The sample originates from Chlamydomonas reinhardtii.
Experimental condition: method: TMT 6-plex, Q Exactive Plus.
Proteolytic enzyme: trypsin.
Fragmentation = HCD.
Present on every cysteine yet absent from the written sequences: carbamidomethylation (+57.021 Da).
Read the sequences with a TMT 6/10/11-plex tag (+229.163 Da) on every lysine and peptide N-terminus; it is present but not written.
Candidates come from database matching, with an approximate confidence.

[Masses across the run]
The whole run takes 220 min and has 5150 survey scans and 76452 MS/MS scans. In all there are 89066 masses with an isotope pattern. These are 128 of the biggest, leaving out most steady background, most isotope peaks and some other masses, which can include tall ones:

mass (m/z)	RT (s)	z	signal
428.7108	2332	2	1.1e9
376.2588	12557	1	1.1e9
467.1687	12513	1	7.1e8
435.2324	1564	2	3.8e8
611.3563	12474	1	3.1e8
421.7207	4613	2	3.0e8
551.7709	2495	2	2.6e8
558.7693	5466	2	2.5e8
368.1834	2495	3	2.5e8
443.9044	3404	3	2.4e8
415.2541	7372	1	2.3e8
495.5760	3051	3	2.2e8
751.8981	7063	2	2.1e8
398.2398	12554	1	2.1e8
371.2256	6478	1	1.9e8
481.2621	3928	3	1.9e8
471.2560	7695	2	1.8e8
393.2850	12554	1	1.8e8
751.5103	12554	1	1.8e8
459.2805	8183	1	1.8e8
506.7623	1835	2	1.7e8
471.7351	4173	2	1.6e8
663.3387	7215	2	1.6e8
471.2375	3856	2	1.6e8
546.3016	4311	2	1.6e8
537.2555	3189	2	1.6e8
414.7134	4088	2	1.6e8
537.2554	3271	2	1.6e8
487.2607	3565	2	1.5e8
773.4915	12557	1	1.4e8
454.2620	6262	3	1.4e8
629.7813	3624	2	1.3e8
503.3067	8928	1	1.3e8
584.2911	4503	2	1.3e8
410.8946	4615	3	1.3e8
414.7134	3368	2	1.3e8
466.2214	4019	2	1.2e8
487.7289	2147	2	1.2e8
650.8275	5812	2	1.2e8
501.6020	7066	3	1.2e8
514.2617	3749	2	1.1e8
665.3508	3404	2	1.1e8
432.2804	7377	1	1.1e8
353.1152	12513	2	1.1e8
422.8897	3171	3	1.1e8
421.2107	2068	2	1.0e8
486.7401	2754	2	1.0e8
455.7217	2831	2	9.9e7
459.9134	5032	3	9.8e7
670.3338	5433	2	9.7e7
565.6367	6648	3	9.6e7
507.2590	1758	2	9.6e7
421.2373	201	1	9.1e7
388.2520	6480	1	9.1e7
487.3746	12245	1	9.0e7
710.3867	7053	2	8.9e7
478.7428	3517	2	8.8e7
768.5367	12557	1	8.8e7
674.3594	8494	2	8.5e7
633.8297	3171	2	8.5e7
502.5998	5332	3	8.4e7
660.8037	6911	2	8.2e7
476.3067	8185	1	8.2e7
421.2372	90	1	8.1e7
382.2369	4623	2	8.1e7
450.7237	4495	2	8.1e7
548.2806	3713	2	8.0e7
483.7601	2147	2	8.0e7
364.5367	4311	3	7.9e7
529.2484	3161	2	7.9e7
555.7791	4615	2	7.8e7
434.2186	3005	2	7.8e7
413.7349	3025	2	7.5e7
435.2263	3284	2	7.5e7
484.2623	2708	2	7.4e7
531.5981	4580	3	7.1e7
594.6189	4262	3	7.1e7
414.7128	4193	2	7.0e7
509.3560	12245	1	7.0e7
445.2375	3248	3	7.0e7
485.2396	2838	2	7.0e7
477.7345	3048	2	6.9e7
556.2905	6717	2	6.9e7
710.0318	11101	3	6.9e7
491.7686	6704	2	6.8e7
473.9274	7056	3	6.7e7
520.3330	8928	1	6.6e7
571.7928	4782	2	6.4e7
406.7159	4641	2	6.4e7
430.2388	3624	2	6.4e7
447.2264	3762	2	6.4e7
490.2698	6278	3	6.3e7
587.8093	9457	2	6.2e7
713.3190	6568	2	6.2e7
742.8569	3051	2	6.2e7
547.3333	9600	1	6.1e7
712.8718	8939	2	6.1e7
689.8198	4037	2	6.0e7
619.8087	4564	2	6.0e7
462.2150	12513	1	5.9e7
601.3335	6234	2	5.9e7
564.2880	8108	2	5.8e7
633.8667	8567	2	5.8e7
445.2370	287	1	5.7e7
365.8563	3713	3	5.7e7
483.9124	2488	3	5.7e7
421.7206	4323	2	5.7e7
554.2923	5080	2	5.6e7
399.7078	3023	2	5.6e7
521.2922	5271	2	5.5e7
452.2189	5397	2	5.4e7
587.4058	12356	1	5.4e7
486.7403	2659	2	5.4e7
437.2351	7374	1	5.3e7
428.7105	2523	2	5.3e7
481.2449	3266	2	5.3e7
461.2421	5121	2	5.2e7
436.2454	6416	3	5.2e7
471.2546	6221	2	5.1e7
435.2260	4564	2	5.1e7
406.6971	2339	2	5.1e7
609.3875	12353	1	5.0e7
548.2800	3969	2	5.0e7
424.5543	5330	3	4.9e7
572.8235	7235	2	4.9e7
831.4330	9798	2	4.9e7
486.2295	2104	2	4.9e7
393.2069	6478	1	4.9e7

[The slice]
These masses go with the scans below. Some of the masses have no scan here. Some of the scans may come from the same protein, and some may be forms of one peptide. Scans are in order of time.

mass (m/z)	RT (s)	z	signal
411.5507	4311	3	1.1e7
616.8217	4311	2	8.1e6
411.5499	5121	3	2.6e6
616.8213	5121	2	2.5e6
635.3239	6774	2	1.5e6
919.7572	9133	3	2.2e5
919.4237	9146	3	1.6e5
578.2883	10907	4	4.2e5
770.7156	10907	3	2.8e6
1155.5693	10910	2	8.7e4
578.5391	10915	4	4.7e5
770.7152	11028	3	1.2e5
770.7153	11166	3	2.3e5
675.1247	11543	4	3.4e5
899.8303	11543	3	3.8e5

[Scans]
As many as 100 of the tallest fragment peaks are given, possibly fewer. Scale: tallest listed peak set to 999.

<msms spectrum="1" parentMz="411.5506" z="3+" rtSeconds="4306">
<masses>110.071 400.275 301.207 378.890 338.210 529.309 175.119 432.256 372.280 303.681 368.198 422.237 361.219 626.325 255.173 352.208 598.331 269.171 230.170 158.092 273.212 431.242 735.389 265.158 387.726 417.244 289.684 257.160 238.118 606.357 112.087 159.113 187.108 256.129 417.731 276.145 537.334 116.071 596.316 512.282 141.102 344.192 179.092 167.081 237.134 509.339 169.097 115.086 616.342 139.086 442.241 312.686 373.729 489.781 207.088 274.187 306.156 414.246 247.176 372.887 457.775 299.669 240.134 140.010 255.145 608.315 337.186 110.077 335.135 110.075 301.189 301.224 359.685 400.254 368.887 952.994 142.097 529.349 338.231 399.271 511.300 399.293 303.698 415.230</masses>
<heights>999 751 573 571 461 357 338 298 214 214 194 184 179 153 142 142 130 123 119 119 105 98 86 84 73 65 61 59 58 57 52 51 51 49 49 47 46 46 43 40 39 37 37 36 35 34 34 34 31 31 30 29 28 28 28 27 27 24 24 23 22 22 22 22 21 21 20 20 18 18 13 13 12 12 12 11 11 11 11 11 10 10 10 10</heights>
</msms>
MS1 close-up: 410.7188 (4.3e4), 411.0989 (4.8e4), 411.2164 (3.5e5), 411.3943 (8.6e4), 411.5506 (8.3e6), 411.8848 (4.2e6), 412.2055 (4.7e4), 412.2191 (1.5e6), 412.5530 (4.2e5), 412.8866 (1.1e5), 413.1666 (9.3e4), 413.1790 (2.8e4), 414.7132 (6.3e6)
Top hit: AVHS(+79.97)PASVR - confident
Protein: Uncharacterized protein (CHLRE_10g458600v5, A0A2K3DBQ1)
Assigned peaks:
110.071  Imm-H
400.275  b2
301.207  b1
378.890  precursor-H3PO4+++
529.309  y5
175.119  y1
432.256  y4
372.280  a2
303.681  b4-H3PO4++
368.198  y7-H3PO4++
361.219  y3
352.208  b5-H3PO4++
598.331  y6-H3PO4
269.171  b3++
230.170  intact tag
158.092  y1-NH3
273.212  a1
431.242  b7-H3PO4++
735.389  y7-H3PO4
265.158  y5++
387.726  b6-H3PO4++
257.160  y2-NH3
238.118  int PAS-H2O
606.357  b4-H3PO4
112.087  Imm-R-NH3
159.113  int SV-CO
187.108  int SV
256.129  int PAS
417.731  y8-H3PO4++
537.334  b3
512.282  y5-NH3
141.102  int PA-CO
344.192  y3-NH3
237.134  int VH
509.339  a3
169.097  int PA
274.187  y2
414.246  y4-H2O
299.669  y6-H3PO4++
511.300  y5-H2O
415.230  y4-NH3

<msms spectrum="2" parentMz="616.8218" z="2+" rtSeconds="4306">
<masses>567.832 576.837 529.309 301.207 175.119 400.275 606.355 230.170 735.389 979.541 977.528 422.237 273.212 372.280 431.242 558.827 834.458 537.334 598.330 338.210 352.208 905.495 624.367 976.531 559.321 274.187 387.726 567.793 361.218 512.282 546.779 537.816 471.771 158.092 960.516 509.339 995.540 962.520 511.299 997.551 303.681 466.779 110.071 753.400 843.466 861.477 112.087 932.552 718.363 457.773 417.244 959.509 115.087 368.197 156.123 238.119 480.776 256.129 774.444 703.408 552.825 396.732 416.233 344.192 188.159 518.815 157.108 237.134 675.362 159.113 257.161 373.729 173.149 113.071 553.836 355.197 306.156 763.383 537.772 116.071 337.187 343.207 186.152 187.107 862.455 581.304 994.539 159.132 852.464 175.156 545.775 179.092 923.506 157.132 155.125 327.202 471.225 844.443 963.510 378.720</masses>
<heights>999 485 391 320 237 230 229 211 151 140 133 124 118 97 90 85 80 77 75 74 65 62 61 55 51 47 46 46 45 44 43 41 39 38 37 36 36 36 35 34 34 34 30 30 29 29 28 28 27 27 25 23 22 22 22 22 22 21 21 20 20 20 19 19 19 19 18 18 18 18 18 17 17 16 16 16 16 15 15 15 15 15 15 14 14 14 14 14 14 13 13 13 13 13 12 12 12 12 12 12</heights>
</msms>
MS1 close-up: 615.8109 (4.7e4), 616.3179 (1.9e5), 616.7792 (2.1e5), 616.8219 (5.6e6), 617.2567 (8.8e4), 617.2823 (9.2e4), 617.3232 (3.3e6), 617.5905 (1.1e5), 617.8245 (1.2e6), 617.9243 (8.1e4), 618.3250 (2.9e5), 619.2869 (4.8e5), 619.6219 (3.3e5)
Same neutral mass as scan 1, at another charge and at about the same time. The peaks in common include scan 1's b1, b2, b3, y1, y2, y3 and y5.
Top hit: AVHS(+79.97)PASVR - confident
Protein: Uncharacterized protein (CHLRE_10g458600v5, A0A2K3DBQ1)
Assigned peaks:
567.832  precursor-H3PO4++
529.309  y5
301.207  b1
175.119  y1
400.275  b2
606.355  b4-H3PO4
230.170  intact tag
735.389  y7-H3PO4
273.212  a1
372.280  a2
431.242  b7-H3PO4++
834.458  y8-H3PO4
537.334  b3
598.330  y6-H3PO4
352.208  b5-H3PO4++
274.187  y2
387.726  b6-H3PO4++
361.218  y3
512.282  y5-NH3
158.092  y1-NH3
509.339  a3
511.299  y5-H2O
303.681  b4-H3PO4++
110.071  Imm-H
861.477  b7-H3PO4
112.087  Imm-R-NH3
368.197  y7-H3PO4++
238.119  int PAS-H2O
480.776  b8-H3PO4++
256.129  int PAS
774.444  b6-H3PO4
703.408  b5-H3PO4
344.192  y3-NH3
157.108  y1-H2O
237.134  int VH
159.113  int SV-CO
257.161  y2-NH3
355.197  int PASV
343.207  y3-H2O
187.107  int SV
471.225  b7-H2O++

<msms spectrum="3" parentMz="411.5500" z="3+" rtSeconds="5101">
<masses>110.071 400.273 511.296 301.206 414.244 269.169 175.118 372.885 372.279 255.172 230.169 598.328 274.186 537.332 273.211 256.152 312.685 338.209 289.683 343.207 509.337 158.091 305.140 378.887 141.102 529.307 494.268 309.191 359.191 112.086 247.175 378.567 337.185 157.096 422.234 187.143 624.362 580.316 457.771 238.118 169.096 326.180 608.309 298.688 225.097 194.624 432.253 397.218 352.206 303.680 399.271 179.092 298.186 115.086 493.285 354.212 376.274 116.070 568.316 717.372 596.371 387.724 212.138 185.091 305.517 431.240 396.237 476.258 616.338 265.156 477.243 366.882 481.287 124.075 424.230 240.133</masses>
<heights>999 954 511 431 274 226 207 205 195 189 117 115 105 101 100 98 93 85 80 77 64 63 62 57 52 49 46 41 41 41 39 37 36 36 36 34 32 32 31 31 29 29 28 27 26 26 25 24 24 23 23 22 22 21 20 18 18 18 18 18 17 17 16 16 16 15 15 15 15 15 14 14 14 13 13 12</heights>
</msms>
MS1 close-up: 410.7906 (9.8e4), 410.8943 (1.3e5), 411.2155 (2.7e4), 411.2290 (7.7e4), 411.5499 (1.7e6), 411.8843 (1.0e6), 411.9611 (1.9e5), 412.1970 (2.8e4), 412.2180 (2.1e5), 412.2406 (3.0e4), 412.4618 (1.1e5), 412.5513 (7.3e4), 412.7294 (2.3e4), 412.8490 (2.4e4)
The same neutral mass as scan 2, in a different charge state, but 13 min later. A modification may sit on another residue here, which would move the fragments between the two sites. The peaks in common include scan 2's b1, b2, b3, y1 and y2.
Top hit: AVHSPAS(+79.97)VR - probable or AVHS(+79.97)PASVR - unlikely
The peaks do not settle the modification site.
Protein: Uncharacterized protein (CHLRE_10g458600v5, A0A2K3DBQ1)
Assigned peaks, assuming the first:
110.071  Imm-H
400.273  b2
511.296  y5-H3PO4
301.206  b1
414.244  y4-H3PO4
269.169  b3++
175.118  y1
372.279  a2
230.169  intact tag
598.328  y6-H3PO4
274.186  y2
537.332  b3
273.211  a1
256.152  y5-H3PO4++
312.685  b4++
343.207  y3-H3PO4
509.337  a3
158.091  y1-NH3
305.140  y5++
378.887  precursor-H3PO4+++
141.102  int PA-CO
112.086  Imm-R-NH3
157.096  int SP-CO
624.362  b4
169.096  int PA
225.097  int HS
352.206  b5-H2O++
303.680  b4-H2O++
596.371  a4
387.724  b6-H2O++
185.091  int SP
431.240  b7-H3PO4++

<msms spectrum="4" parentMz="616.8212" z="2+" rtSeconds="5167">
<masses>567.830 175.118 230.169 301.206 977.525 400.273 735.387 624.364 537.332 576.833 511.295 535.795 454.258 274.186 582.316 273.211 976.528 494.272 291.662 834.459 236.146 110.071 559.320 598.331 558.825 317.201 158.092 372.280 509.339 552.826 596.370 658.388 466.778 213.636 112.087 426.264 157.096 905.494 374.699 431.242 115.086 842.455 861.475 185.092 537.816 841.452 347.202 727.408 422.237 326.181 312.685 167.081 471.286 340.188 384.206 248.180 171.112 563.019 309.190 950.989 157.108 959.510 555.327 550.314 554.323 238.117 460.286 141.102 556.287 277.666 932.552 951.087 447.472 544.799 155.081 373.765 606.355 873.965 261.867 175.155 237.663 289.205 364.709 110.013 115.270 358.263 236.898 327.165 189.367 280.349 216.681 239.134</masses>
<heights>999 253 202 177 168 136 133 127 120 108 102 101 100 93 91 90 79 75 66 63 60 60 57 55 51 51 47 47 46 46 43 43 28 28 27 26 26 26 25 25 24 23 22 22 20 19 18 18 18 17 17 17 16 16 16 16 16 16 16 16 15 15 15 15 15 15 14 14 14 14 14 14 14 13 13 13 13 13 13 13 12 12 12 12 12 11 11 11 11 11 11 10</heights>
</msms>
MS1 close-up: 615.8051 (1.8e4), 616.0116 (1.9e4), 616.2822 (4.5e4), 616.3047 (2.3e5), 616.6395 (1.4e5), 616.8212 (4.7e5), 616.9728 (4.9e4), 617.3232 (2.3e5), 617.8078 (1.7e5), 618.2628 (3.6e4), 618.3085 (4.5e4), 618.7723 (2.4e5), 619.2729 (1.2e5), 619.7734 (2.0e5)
Same neutral mass as scan 3, at another charge. Recurring here: scan 3's b1, b2, b3, b4, b4++, y1 and y2.
Top hit: AVHSPAS(+79.97)VR - confident
Protein: Uncharacterized protein (CHLRE_10g458600v5, A0A2K3DBQ1)
Assigned peaks:
567.830  precursor-H3PO4++
175.118  y1
230.169  intact tag
301.206  b1
400.273  b2
735.387  y7-H3PO4
624.364  b4
537.332  b3
511.295  y5-H3PO4
274.186  y2
273.211  a1
834.459  y8-H3PO4
110.071  Imm-H
598.331  y6-H3PO4
158.092  y1-NH3
372.280  a2
509.339  a3
596.370  a4
112.087  Imm-R-NH3
157.096  int SP-CO
431.242  b7-H3PO4++
861.475  b7-H3PO4
185.092  int SP
312.685  b4++
167.081  int SP-H2O
157.108  y1-H2O
606.355  b4-H2O

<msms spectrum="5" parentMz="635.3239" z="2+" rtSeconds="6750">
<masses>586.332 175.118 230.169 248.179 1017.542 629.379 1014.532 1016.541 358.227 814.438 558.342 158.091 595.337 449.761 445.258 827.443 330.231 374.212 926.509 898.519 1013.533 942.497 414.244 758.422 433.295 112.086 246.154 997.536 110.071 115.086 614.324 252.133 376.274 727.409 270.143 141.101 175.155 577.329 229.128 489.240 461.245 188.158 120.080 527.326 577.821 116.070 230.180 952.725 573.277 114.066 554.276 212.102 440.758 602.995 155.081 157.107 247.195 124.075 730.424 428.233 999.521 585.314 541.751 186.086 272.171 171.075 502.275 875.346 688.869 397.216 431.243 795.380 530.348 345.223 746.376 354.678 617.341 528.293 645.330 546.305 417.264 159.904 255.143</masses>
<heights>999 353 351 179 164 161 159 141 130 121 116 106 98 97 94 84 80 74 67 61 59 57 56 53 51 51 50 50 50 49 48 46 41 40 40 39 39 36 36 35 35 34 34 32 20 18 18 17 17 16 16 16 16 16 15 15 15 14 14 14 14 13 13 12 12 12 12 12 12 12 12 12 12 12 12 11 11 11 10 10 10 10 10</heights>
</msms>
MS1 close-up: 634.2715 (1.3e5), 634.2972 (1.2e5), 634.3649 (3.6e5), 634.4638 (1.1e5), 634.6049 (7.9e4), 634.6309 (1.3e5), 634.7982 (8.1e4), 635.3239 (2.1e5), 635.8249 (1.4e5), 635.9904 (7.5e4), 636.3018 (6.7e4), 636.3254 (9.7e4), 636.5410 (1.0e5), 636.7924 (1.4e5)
Top hit: QSLAES(+79.97)VAR - confident
Protein: Uncharacterized protein (CHLRE_10g458600v5, A0A2K3DBQ1)
Assigned peaks:
586.332  precursor-H3PO4++
175.118  y1
230.169  intact tag
629.379  b4
358.227  b1
814.438  y8-H3PO4
558.342  b3
158.091  y1-NH3
445.258  b2
827.443  b6-H3PO4
330.231  a1
926.509  b7-H3PO4
414.244  y4-H3PO4
758.422  b5
112.086  Imm-R-NH3
246.154  y2
614.324  y6-H3PO4
727.409  y7-H3PO4
229.128  y2-NH3
157.107  y1-H2O
730.424  a5
428.233  b2-NH3
530.348  a3
345.223  y3
417.264  a2

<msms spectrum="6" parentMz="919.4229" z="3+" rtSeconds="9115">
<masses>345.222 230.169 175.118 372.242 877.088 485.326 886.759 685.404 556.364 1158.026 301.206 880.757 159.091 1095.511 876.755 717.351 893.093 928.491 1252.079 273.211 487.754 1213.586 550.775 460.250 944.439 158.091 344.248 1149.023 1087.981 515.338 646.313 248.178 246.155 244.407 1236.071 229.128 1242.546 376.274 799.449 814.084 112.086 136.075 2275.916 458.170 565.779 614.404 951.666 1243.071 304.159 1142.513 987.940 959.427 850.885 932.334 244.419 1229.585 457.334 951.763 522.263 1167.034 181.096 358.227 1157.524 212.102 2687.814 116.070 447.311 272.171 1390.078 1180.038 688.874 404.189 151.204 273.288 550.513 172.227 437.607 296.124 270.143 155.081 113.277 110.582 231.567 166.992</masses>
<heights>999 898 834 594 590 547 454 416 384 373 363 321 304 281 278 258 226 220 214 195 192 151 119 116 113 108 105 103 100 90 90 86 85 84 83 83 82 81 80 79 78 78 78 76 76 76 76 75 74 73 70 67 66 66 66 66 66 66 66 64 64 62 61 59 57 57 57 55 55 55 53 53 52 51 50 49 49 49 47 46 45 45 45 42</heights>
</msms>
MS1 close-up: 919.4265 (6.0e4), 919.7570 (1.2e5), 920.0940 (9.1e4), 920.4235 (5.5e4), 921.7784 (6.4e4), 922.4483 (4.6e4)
Top hit: AALAEGGEGGGNWESS(+79.97)TRAGEDVAR - probable or AALAEGGEGGGNWES(+79.97)STRAGEDVAR - unlikely or AALAEGGEGGGNWESST(+79.97)RAGEDVAR - unlikely
The peaks do not settle the modification site.
Protein: Uncharacterized protein (CHLRE_10g458600v5, A0A2K3DBQ1)
Assigned peaks, assuming the first:
345.222  y3
230.169  intact tag
175.118  y1
372.242  b2
485.326  b3
886.759  precursor-H3PO4+++
685.404  b5
556.364  b4
301.206  b1
159.091  Imm-W
717.351  y7
928.491  b8
273.211  a1
487.754  y9++
1213.586  b12
460.250  y4
158.091  y1-NH3
344.248  a2
646.313  y6
246.155  y2
229.128  y2-NH3
799.449  b7
112.086  Imm-R-NH3
565.779  y11-H3PO4++
457.334  a3
522.263  y10-H3PO4++
1157.524  b22-H3PO4++

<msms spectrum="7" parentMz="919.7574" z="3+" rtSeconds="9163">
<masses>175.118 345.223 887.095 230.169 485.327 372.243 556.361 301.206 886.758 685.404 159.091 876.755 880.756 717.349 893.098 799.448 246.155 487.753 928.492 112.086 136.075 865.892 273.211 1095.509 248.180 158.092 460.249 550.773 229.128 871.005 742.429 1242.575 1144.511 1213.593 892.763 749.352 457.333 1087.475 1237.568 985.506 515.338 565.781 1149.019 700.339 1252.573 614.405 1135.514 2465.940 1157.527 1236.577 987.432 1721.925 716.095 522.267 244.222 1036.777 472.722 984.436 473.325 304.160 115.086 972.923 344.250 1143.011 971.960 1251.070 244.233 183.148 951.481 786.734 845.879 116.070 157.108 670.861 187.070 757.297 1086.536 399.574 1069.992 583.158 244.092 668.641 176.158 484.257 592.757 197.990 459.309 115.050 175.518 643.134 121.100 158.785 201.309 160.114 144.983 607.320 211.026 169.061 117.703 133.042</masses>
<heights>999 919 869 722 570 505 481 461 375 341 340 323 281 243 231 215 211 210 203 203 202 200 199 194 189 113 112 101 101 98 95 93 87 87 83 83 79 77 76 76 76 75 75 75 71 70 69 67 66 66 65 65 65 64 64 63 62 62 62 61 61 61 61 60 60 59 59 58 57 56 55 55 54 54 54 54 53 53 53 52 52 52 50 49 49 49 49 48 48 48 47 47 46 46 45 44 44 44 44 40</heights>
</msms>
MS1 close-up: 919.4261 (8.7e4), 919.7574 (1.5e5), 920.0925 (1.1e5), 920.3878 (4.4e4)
Top hit: AALAEGGEGGGNWESS(+79.97)TRAGEDVAR isolated at M+1 - likely or AALAEGGEGGGNWES(+79.97)STRAGEDVAR isolated at M+1 - unlikely or AALAEGGEGGGNWESST(+79.97)RAGEDVAR isolated at M+1 - unlikely
The peaks do not settle the modification site.
Protein: Uncharacterized protein (CHLRE_10g458600v5, A0A2K3DBQ1)
Assigned peaks, assuming the first:
175.118  y1
345.223  y3
887.095  precursor-H3PO4+++ isotope
230.169  intact tag
485.327  b3
372.243  b2
556.361  b4
301.206  b1
886.758  precursor-H3PO4+++
685.404  b5
159.091  Imm-W
717.349  y7
799.448  b7
246.155  y2
487.753  y9++
928.492  b8
112.086  Imm-R-NH3
865.892  y17-H3PO4++
273.211  a1
158.092  y1-NH3
460.249  y4
229.128  y2-NH3
742.429  b6
1242.575  b24-H3PO4++
1213.593  b12
457.333  a3
1087.475  y22-H3PO4++
985.506  b9
565.781  y11-H3PO4++
1157.527  b22-H3PO4++
987.432  y20-H3PO4++
522.267  y10-H3PO4++
344.250  a2
157.108  y1-H2O
187.070  int EG
244.092  int EGG
115.050  int GG
169.061  int EG-H2O

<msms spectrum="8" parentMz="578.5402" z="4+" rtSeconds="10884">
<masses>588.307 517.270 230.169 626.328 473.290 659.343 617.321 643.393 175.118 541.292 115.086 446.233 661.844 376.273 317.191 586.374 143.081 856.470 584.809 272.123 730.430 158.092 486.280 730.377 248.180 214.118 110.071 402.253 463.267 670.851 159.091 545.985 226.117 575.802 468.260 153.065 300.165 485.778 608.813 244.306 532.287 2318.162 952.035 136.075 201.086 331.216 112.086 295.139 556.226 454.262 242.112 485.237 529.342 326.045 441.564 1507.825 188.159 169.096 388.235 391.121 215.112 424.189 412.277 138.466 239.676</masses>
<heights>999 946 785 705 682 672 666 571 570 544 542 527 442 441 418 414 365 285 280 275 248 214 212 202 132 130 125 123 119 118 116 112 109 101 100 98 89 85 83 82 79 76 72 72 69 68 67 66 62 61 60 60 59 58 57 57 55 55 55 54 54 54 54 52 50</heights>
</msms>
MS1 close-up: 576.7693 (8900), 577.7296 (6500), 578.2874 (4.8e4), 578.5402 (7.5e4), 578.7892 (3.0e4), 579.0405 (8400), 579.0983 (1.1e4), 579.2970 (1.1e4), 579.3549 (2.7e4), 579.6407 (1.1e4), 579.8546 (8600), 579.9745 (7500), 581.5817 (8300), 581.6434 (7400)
Top hit: TAALGSGS(+79.97)PQSTAAAAAAAEAAR isolated at M+1 - probable
Protein: Uncharacterized protein (CHLRE_10g458600v5, A0A2K3DBQ1)
Assigned peaks:
588.307  y6
517.270  y5
230.169  intact tag
473.290  b3
659.343  y7
643.393  b5
175.118  y1
115.086  int AA-CO
446.233  y4
317.191  y3
586.374  b4
143.081  int AA
856.470  b8-H3PO4
272.123  int AAE
730.430  b6
158.092  y1-NH3
730.377  y8
214.118  int AAA
402.253  b2
226.117  int PQ
300.165  y3-NH3
201.086  int AE
331.216  b1
112.086  Imm-R-NH3
485.237  int PQSTA

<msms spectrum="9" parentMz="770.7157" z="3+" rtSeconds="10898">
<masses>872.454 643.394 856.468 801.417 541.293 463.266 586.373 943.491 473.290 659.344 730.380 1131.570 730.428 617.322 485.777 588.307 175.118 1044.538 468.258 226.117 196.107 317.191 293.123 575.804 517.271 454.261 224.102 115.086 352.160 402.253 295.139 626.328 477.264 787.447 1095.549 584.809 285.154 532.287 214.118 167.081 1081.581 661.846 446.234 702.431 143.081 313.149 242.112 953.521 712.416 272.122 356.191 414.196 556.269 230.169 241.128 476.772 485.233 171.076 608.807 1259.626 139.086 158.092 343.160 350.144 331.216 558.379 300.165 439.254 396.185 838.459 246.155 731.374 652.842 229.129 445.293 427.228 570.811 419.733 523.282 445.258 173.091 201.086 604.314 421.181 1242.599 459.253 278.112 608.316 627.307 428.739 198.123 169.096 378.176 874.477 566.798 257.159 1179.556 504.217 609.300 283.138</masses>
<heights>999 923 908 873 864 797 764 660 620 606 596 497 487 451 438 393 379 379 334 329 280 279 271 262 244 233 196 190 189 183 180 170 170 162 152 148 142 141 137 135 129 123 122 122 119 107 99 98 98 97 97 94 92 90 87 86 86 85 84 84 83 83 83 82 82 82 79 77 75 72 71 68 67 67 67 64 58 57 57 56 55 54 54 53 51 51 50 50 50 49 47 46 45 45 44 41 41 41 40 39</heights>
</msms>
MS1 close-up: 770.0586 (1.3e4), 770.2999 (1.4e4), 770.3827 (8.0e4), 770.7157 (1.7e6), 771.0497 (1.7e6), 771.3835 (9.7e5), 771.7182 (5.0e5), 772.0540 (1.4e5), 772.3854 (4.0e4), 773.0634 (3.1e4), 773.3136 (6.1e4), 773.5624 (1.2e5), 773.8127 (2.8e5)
Top hit: TAALGSGS(+79.97)PQSTAAAAAAAEAAR - confident
Protein: Uncharacterized protein (CHLRE_10g458600v5, A0A2K3DBQ1)
Assigned peaks:
872.454  y10
643.394  b5
856.468  b8-H3PO4
801.417  y9
586.373  b4
943.491  y11
473.290  b3
659.344  y7
730.380  y8
1131.570  y13
730.428  b6
588.307  y6
175.118  y1
1044.538  y12
226.117  int PQ
317.191  y3
517.271  y5
115.086  int AA-CO
402.253  b2
295.139  int PQS-H2O
787.447  b7
285.154  int AAAA
214.118  int AAA
1081.581  b10-H3PO4
446.234  y4
702.431  a6
143.081  int AA
313.149  int PQS
953.521  b9-H3PO4
712.416  b6-H2O
272.122  int AAE
414.196  int PQST
556.269  int PQSTAA
230.169  intact tag
485.233  int PQSTA
1259.626  y14
158.092  y1-NH3
343.160  int AAAE
331.216  b1
558.379  a4
300.165  y3-NH3
246.155  y2
229.129  y2-NH3
445.293  a3
173.091  int TA
201.086  int AE
1242.599  y14-NH3
198.123  int PQ-CO
1179.556  b10

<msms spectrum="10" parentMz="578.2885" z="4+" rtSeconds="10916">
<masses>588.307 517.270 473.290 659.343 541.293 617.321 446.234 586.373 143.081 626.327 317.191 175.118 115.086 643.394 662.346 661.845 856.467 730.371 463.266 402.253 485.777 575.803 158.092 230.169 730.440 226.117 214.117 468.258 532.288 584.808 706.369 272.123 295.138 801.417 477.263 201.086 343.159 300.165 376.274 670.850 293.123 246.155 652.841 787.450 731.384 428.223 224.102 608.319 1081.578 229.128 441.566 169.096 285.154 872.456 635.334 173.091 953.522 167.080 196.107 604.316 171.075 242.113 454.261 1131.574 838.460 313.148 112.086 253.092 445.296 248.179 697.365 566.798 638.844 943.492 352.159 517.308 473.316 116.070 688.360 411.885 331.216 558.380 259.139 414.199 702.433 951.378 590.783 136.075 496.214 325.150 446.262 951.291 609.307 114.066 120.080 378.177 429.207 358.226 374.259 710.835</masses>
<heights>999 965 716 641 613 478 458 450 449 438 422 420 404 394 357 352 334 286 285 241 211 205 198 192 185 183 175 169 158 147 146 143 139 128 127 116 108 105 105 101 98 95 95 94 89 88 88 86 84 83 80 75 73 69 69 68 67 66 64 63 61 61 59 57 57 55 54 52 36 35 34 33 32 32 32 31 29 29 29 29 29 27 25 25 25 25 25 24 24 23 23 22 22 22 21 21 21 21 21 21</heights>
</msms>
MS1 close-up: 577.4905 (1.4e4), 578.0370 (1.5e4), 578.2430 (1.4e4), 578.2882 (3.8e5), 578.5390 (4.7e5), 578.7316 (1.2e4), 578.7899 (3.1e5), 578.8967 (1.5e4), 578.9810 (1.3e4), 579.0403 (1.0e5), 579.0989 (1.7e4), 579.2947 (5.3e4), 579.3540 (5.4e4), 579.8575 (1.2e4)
The same neutral mass as scan 9, in a different charge state and at about the same time. The peaks in common include scan 9's y4, y5, y6, y7, y9, y10, y11 and y13.
Top hit: TAALGSGS(+79.97)PQSTAAAAAAAEAAR - probable or TAALGS(+79.97)GSPQSTAAAAAAAEAAR - unlikely
The peaks do not settle the modification site.
Protein: Uncharacterized protein (CHLRE_10g458600v5, A0A2K3DBQ1)
Assigned peaks, assuming the first:
588.307  y6
517.270  y5
473.290  b3
659.343  y7
446.234  y4
586.373  b4
143.081  int AA
317.191  y3
175.118  y1
115.086  int AA-CO
643.394  b5
856.467  b8-H3PO4
402.253  b2
158.092  y1-NH3
230.169  intact tag
226.117  int PQ
214.117  int AAA
272.123  int AAE
295.138  int PQS-H2O
801.417  y9
201.086  int AE
343.159  int AAAE
300.165  y3-NH3
246.155  y2
787.450  b7
428.223  y4-H2O
1081.578  b10-H3PO4
229.128  y2-NH3
285.154  int AAAA
872.456  y10
173.091  int TA
953.522  b9-H3PO4
1131.574  y13
313.148  int PQS
112.086  Imm-R-NH3
445.296  a3
943.492  y11
331.216  b1
558.380  a4
259.139  y5++
414.199  int PQST
429.207  y4-NH3
374.259  a2

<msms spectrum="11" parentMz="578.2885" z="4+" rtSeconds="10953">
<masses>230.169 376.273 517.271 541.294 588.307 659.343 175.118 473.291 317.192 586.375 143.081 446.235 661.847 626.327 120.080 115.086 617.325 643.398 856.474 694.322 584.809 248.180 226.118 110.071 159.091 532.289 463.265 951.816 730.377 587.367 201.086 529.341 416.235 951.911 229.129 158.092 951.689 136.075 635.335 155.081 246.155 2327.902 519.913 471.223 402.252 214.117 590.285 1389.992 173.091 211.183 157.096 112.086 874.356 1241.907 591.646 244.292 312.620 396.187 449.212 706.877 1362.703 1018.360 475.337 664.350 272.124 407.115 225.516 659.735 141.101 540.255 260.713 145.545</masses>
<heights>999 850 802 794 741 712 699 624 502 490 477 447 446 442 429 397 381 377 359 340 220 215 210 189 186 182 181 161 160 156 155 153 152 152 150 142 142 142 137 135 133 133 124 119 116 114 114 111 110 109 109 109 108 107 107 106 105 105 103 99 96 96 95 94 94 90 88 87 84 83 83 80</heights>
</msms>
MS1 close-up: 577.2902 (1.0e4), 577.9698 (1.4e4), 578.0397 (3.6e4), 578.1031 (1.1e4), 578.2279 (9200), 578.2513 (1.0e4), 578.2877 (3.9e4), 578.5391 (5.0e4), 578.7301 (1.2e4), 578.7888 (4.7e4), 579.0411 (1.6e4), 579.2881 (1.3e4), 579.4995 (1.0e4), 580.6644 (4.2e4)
Same precursor as scan 10. Recurring here: that scan's b5, y1, y2, y3, y4, y5, y6 and y7.
Top hit: TAALGSGS(+79.97)PQSTAAAAAAAEAAR - possible or TAALGS(+79.97)GSPQSTAAAAAAAEAAR - possible
The peaks do not settle the modification site.
Protein: Uncharacterized protein (CHLRE_10g458600v5, A0A2K3DBQ1)
Assigned peaks, assuming the first:
230.169  intact tag
517.271  y5
588.307  y6
659.343  y7
175.118  y1
473.291  b3
317.192  y3
586.375  b4
446.235  y4
643.398  b5
856.474  b8-H3PO4
730.377  y8
229.129  y2-NH3
158.092  y1-NH3
246.155  y2
402.252  b2
214.117  int AAA
112.086  Imm-R-NH3
272.124  int AAE

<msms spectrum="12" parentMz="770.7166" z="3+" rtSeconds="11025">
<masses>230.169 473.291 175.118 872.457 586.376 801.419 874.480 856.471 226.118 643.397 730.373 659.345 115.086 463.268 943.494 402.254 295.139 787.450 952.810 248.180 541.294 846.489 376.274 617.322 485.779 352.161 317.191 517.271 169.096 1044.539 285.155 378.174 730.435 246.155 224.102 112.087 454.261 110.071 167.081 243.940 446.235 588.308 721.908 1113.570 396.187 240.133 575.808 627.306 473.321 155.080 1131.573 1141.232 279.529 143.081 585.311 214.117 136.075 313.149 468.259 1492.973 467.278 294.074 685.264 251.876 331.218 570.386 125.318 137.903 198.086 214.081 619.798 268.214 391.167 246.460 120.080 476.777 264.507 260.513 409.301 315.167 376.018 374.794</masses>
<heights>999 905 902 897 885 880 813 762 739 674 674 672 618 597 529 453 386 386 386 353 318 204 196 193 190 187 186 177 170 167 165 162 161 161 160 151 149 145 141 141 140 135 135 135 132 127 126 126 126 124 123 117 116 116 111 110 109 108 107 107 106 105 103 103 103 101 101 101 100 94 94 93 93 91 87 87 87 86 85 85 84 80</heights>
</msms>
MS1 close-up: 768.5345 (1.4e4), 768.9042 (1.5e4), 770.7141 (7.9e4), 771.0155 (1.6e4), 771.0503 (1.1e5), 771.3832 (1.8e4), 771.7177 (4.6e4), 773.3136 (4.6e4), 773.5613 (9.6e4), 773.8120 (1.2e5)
The same precursor as scan 9, but 2 min later. Shared peaks include scan 9's y5, y6, y7, y9, y10, y11, y12 and y13.
Top hit: TAALGSGS(+79.97)PQSTAAAAAAAEAAR - likely or TAALGSGSPQS(+79.97)TAAAAAAAEAAR - unlikely
The peaks do not settle the modification site.
Protein: Uncharacterized protein (CHLRE_10g458600v5, A0A2K3DBQ1)
Assigned peaks, assuming the first:
230.169  intact tag
473.291  b3
175.118  y1
872.457  y10
586.376  b4
801.419  y9
856.471  b8-H3PO4
226.118  int PQ
643.397  b5
659.345  y7
115.086  int AA-CO
943.494  y11
402.254  b2
295.139  int PQS-H2O
787.450  b7
317.191  y3
517.271  y5
1044.539  y12
285.155  int AAAA
730.435  b6
246.155  y2
112.087  Imm-R-NH3
446.235  y4
588.308  y6
1113.570  y13-H2O
1131.573  y13
143.081  int AA
214.117  int AAA
313.149  int PQS
331.218  b1
315.167  int LGSG

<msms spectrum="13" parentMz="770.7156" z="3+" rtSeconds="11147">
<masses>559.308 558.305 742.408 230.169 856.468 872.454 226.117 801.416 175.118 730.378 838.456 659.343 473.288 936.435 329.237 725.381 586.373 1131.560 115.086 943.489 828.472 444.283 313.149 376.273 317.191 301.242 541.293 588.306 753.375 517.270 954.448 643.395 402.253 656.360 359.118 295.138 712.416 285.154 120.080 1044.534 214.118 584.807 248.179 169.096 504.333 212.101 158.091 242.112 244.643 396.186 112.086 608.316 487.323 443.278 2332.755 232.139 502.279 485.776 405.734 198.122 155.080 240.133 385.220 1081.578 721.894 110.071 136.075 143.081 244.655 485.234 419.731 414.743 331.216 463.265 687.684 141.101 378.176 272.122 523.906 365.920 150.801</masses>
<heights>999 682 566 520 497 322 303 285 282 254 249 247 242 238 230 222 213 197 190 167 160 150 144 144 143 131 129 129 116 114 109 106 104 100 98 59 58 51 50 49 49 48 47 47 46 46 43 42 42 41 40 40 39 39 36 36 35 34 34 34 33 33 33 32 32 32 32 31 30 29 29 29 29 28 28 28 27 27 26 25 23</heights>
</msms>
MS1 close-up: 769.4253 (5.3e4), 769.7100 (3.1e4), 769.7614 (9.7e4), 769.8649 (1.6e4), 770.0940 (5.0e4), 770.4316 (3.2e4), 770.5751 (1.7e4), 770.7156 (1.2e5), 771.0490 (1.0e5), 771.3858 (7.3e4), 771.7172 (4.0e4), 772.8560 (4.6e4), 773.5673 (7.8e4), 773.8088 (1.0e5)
Same neutral mass as scan 10, at another charge, but 4 min later. A modification may sit on another residue here, which would move the fragments between the two sites. The peaks in common include scan 10's y3, y5, y6, y7, y9, y10, y11 and y13.
Top hit: TAALGS(+79.97)GSPQSTAAAAAAAEAAR - probable
Protein: Uncharacterized protein (CHLRE_10g458600v5, A0A2K3DBQ1)
Assigned peaks:
230.169  intact tag
856.468  b8-H3PO4
872.454  y10
801.416  y9
175.118  y1
730.378  y8
659.343  y7
473.288  b3
936.435  b8-H2O
586.373  b4
1131.560  y13
943.489  y11
313.149  int SPQ
317.191  y3
588.306  y6
517.270  y5
954.448  b8
643.395  b5
402.253  b2
295.138  int SPQ-H2O
712.416  b6-H3PO4
285.154  int AAAA
1044.534  y12
214.118  int AAA
158.091  y1-NH3
242.112  int GSP
112.086  Imm-R-NH3
1081.578  b10-H3PO4
485.234  int PQSTA
331.216  b1
272.122  int AAE

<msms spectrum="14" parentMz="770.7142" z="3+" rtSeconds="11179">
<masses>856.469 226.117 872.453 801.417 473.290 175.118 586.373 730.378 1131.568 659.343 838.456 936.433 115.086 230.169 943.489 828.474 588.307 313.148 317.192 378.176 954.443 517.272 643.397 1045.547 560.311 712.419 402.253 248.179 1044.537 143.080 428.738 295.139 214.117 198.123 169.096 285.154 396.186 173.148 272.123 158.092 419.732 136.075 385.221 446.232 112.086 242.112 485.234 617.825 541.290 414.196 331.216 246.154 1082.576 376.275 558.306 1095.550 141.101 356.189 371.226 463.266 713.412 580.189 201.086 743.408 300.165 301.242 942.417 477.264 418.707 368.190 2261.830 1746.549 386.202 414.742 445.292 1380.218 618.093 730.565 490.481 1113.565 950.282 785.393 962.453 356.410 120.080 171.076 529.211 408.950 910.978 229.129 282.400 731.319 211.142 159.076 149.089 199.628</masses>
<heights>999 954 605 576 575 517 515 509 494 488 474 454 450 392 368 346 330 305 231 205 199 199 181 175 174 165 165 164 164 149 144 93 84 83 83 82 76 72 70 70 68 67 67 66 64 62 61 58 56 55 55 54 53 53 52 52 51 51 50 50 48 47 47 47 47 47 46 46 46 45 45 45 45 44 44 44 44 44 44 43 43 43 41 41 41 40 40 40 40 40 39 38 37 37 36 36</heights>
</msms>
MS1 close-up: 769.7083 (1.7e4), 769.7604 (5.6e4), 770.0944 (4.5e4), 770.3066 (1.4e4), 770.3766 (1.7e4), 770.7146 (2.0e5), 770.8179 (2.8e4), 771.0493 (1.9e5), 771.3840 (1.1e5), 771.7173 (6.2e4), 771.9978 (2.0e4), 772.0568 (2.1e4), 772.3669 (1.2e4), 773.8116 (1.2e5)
The same neutral mass as scan 10, in a different charge state, but 4 min later. A modification may sit on another residue here, which would move the fragments between the two sites. Recurring here: that scan's y4, y5, y6, y7, y9, y10, y11 and y13.
Top hit: TAALGS(+79.97)GSPQSTAAAAAAAEAAR - confident
Protein: Uncharacterized protein (CHLRE_10g458600v5, A0A2K3DBQ1)
Assigned peaks:
856.469  b8-H3PO4
226.117  int PQ
872.453  y10
801.417  y9
473.290  b3
175.118  y1
586.373  b4
730.378  y8
1131.568  y13
659.343  y7
936.433  b8-H2O
115.086  int AA-CO
230.169  intact tag
943.489  y11
588.307  y6
313.148  int SPQ
317.192  y3
954.443  b8
517.272  y5
643.397  b5
1045.547  y12 isotope
712.419  b6-H3PO4
402.253  b2
1044.537  y12
143.080  int AA
295.139  int SPQ-H2O
214.117  int AAA
198.123  int PQ-CO
285.154  int AAAA
272.123  int AAE
158.092  y1-NH3
446.232  y4
112.086  Imm-R-NH3
242.112  int GSP
485.234  int PQSTA
414.196  int PQST
331.216  b1
246.154  y2
201.086  int AE
300.165  y3-NH3
445.292  a3
1113.565  y13-H2O
229.129  y2-NH3

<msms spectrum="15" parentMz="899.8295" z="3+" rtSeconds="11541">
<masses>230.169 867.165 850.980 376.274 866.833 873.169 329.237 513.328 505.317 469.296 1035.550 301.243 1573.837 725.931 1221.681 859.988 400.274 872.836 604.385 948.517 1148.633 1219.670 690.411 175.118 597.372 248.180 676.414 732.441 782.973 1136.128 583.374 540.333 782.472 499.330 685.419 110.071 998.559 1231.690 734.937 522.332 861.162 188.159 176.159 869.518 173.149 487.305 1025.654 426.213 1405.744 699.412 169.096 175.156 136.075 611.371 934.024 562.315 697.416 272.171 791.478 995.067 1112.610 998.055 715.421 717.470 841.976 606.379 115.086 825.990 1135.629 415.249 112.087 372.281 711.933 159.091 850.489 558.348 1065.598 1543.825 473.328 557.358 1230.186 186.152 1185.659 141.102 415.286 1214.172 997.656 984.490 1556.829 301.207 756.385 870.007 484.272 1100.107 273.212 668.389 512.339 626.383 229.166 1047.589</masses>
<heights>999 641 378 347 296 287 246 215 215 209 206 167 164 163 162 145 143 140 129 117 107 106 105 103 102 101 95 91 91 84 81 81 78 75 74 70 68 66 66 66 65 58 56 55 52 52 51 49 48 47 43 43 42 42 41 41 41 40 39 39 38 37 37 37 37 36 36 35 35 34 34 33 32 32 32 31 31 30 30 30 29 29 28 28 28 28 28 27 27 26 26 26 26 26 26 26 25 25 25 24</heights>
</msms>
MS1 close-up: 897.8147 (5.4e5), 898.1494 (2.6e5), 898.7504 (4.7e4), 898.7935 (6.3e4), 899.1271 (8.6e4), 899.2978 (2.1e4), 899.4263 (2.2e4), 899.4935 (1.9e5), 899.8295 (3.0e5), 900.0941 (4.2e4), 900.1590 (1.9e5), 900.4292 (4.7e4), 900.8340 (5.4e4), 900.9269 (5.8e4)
Top hit: VAS(+79.97)AAGKPAWALSSEQVEK isolated at M+1 - confident
Protein: Uncharacterized protein (CHLRE_10g458600v5, A0A2K3DBQ1)
Assigned peaks:
230.169  intact tag
867.165  precursor-H3PO4+++ isotope
376.274  y1
866.833  precursor-H3PO4+++
329.237  b1
513.328  b7-H3PO4++
505.317  y2
469.296  b3-H3PO4
1035.550  y7
301.243  a1
1573.837  y12
725.931  b11-H3PO4++
400.274  b2
604.385  y3
948.517  y6
1148.633  y8
1219.670  y9
690.411  b10-H3PO4++
597.372  b9-H3PO4++
732.441  y4
782.973  b12-H3PO4++ isotope
1136.128  y18-H3PO4++ isotope
583.374  int AGKP
540.333  b4-H3PO4
782.472  b12-H3PO4++
998.559  b16-H3PO4++ isotope
487.305  y2-H2O
1025.654  b7-H3PO4
426.213  int PAWA
1405.744  y10
169.096  int PA
611.371  b5-H3PO4
934.024  b15-H3PO4++
562.315  b7++
998.055  b16-H3PO4++
715.421  y4-NH3
825.990  b13-H3PO4++
1135.629  y18-H3PO4++
372.281  a2
159.091  Imm-W
1065.598  y16++
557.358  int AAGK
141.102  int PA-CO
415.286  int GK
1100.107  y17-H3PO4++
668.389  b6-H3PO4
512.339  int GKP
1047.589  b17-H3PO4++

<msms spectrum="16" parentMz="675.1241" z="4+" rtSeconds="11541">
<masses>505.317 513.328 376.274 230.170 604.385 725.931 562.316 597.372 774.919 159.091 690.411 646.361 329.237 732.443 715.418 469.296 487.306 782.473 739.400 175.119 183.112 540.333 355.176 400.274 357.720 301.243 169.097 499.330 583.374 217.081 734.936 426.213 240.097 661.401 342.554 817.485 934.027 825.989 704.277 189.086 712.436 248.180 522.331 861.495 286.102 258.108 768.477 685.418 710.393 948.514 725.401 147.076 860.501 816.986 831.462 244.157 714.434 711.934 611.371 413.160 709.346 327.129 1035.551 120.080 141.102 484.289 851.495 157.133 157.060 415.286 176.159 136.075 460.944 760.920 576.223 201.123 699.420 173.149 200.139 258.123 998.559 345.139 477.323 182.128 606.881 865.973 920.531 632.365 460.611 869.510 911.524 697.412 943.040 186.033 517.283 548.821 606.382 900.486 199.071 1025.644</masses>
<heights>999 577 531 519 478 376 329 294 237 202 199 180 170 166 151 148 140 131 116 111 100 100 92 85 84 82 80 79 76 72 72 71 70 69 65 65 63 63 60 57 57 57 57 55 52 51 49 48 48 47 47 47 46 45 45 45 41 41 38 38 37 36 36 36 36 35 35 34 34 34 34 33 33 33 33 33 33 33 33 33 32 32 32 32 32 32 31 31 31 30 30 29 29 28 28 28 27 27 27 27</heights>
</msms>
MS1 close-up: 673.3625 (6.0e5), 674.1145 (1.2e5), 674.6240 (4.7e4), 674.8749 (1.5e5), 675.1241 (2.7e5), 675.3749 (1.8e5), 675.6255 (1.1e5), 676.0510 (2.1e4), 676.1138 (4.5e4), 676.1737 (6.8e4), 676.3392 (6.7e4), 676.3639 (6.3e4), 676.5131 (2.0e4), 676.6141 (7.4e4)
Top hit: VAS(+79.97)AAGKPAWALSSEQVEK isolated at M+1 - confident
Protein: Uncharacterized protein (CHLRE_10g458600v5, A0A2K3DBQ1)
Assigned peaks:
505.317  y2
513.328  b7-H3PO4++
376.274  y1
230.170  intact tag
604.385  y3
725.931  b11-H3PO4++
562.316  b7++
597.372  b9-H3PO4++
774.919  b11++
159.091  Imm-W
690.411  b10-H3PO4++
646.361  b9++
329.237  b1
732.443  y4
715.418  y4-NH3
469.296  b3-H3PO4
487.306  y2-H2O
782.473  b12-H3PO4++
739.400  b10++
183.112  int LS-H2O
540.333  b4-H3PO4
355.176  int PAW
400.274  b2
357.720  y4-H2O++
301.243  a1
169.097  int PA
583.374  int AGKP
217.081  int SE
426.213  int PAWA
240.097  int EQ-H2O
934.027  b15-H3PO4++
825.989  b13-H3PO4++
189.086  int SE-CO
712.436  int KPAW
258.108  int EQ
948.514  y6
831.462  b12++
244.157  y2-H2O++
714.434  y4-H2O
611.371  b5-H3PO4
709.346  b5
327.129  int SEQ-H2O
1035.551  y7
141.102  int PA-CO
415.286  int GK
201.123  int LS
258.123  int AW
345.139  int SEQ
865.973  b13-H2O++
869.510  b14-H3PO4++
199.071  int SE-H2O
1025.644  b7-H3PO4

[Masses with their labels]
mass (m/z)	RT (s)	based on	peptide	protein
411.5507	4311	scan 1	AVHS(+79.97)PASVR	Uncharacterized protein (A0A2K3DBQ1)
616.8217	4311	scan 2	AVHS(+79.97)PASVR	Uncharacterized protein (A0A2K3DBQ1)
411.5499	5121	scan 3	AVHSPAS(+79.97)VR (site uncertain)	Uncharacterized protein (A0A2K3DBQ1)
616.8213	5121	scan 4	AVHSPAS(+79.97)VR	Uncharacterized protein (A0A2K3DBQ1)
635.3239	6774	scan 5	QSLAES(+79.97)VAR	Uncharacterized protein (A0A2K3DBQ1)
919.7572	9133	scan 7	AALAEGGEGGGNWESS(+79.97)TRAGEDVAR isolated at M+1 (site uncertain)	Uncharacterized protein (A0A2K3DBQ1)
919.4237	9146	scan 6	AALAEGGEGGGNWESS(+79.97)TRAGEDVAR (site uncertain)	Uncharacterized protein (A0A2K3DBQ1)
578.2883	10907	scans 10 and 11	TAALGSGS(+79.97)PQSTAAAAAAAEAAR (site uncertain)	Uncharacterized protein (A0A2K3DBQ1)
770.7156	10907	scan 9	TAALGSGS(+79.97)PQSTAAAAAAAEAAR	Uncharacterized protein (A0A2K3DBQ1)
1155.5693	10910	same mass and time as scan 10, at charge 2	TAALGSGS(+79.97)PQSTAAAAAAAEAAR (site uncertain)	Uncharacterized protein (A0A2K3DBQ1)
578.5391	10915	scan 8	TAALGSGS(+79.97)PQSTAAAAAAAEAAR isolated at M+1	Uncharacterized protein (A0A2K3DBQ1)
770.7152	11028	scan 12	TAALGSGS(+79.97)PQSTAAAAAAAEAAR (site uncertain)	Uncharacterized protein (A0A2K3DBQ1)
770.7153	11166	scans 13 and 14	TAALGS(+79.97)GSPQSTAAAAAAAEAAR	Uncharacterized protein (A0A2K3DBQ1)
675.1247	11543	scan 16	VAS(+79.97)AAGKPAWALSSEQVEK isolated at M+1	Uncharacterized protein (A0A2K3DBQ1)
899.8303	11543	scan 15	VAS(+79.97)AAGKPAWALSSEQVEK isolated at M+1	Uncharacterized protein (A0A2K3DBQ1)

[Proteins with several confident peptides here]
- Scans 1, 2, 3, 4, 5, 6, 7, 8, 9, 10, 11, 12, 13, 14, 15 and 16: 5 peptides of Uncharacterized protein (CHLRE_10g458600v5, A0A2K3DBQ1). These scans cover residues 119-150, 244-262, 382-406 and 429-437 of its 458 residues.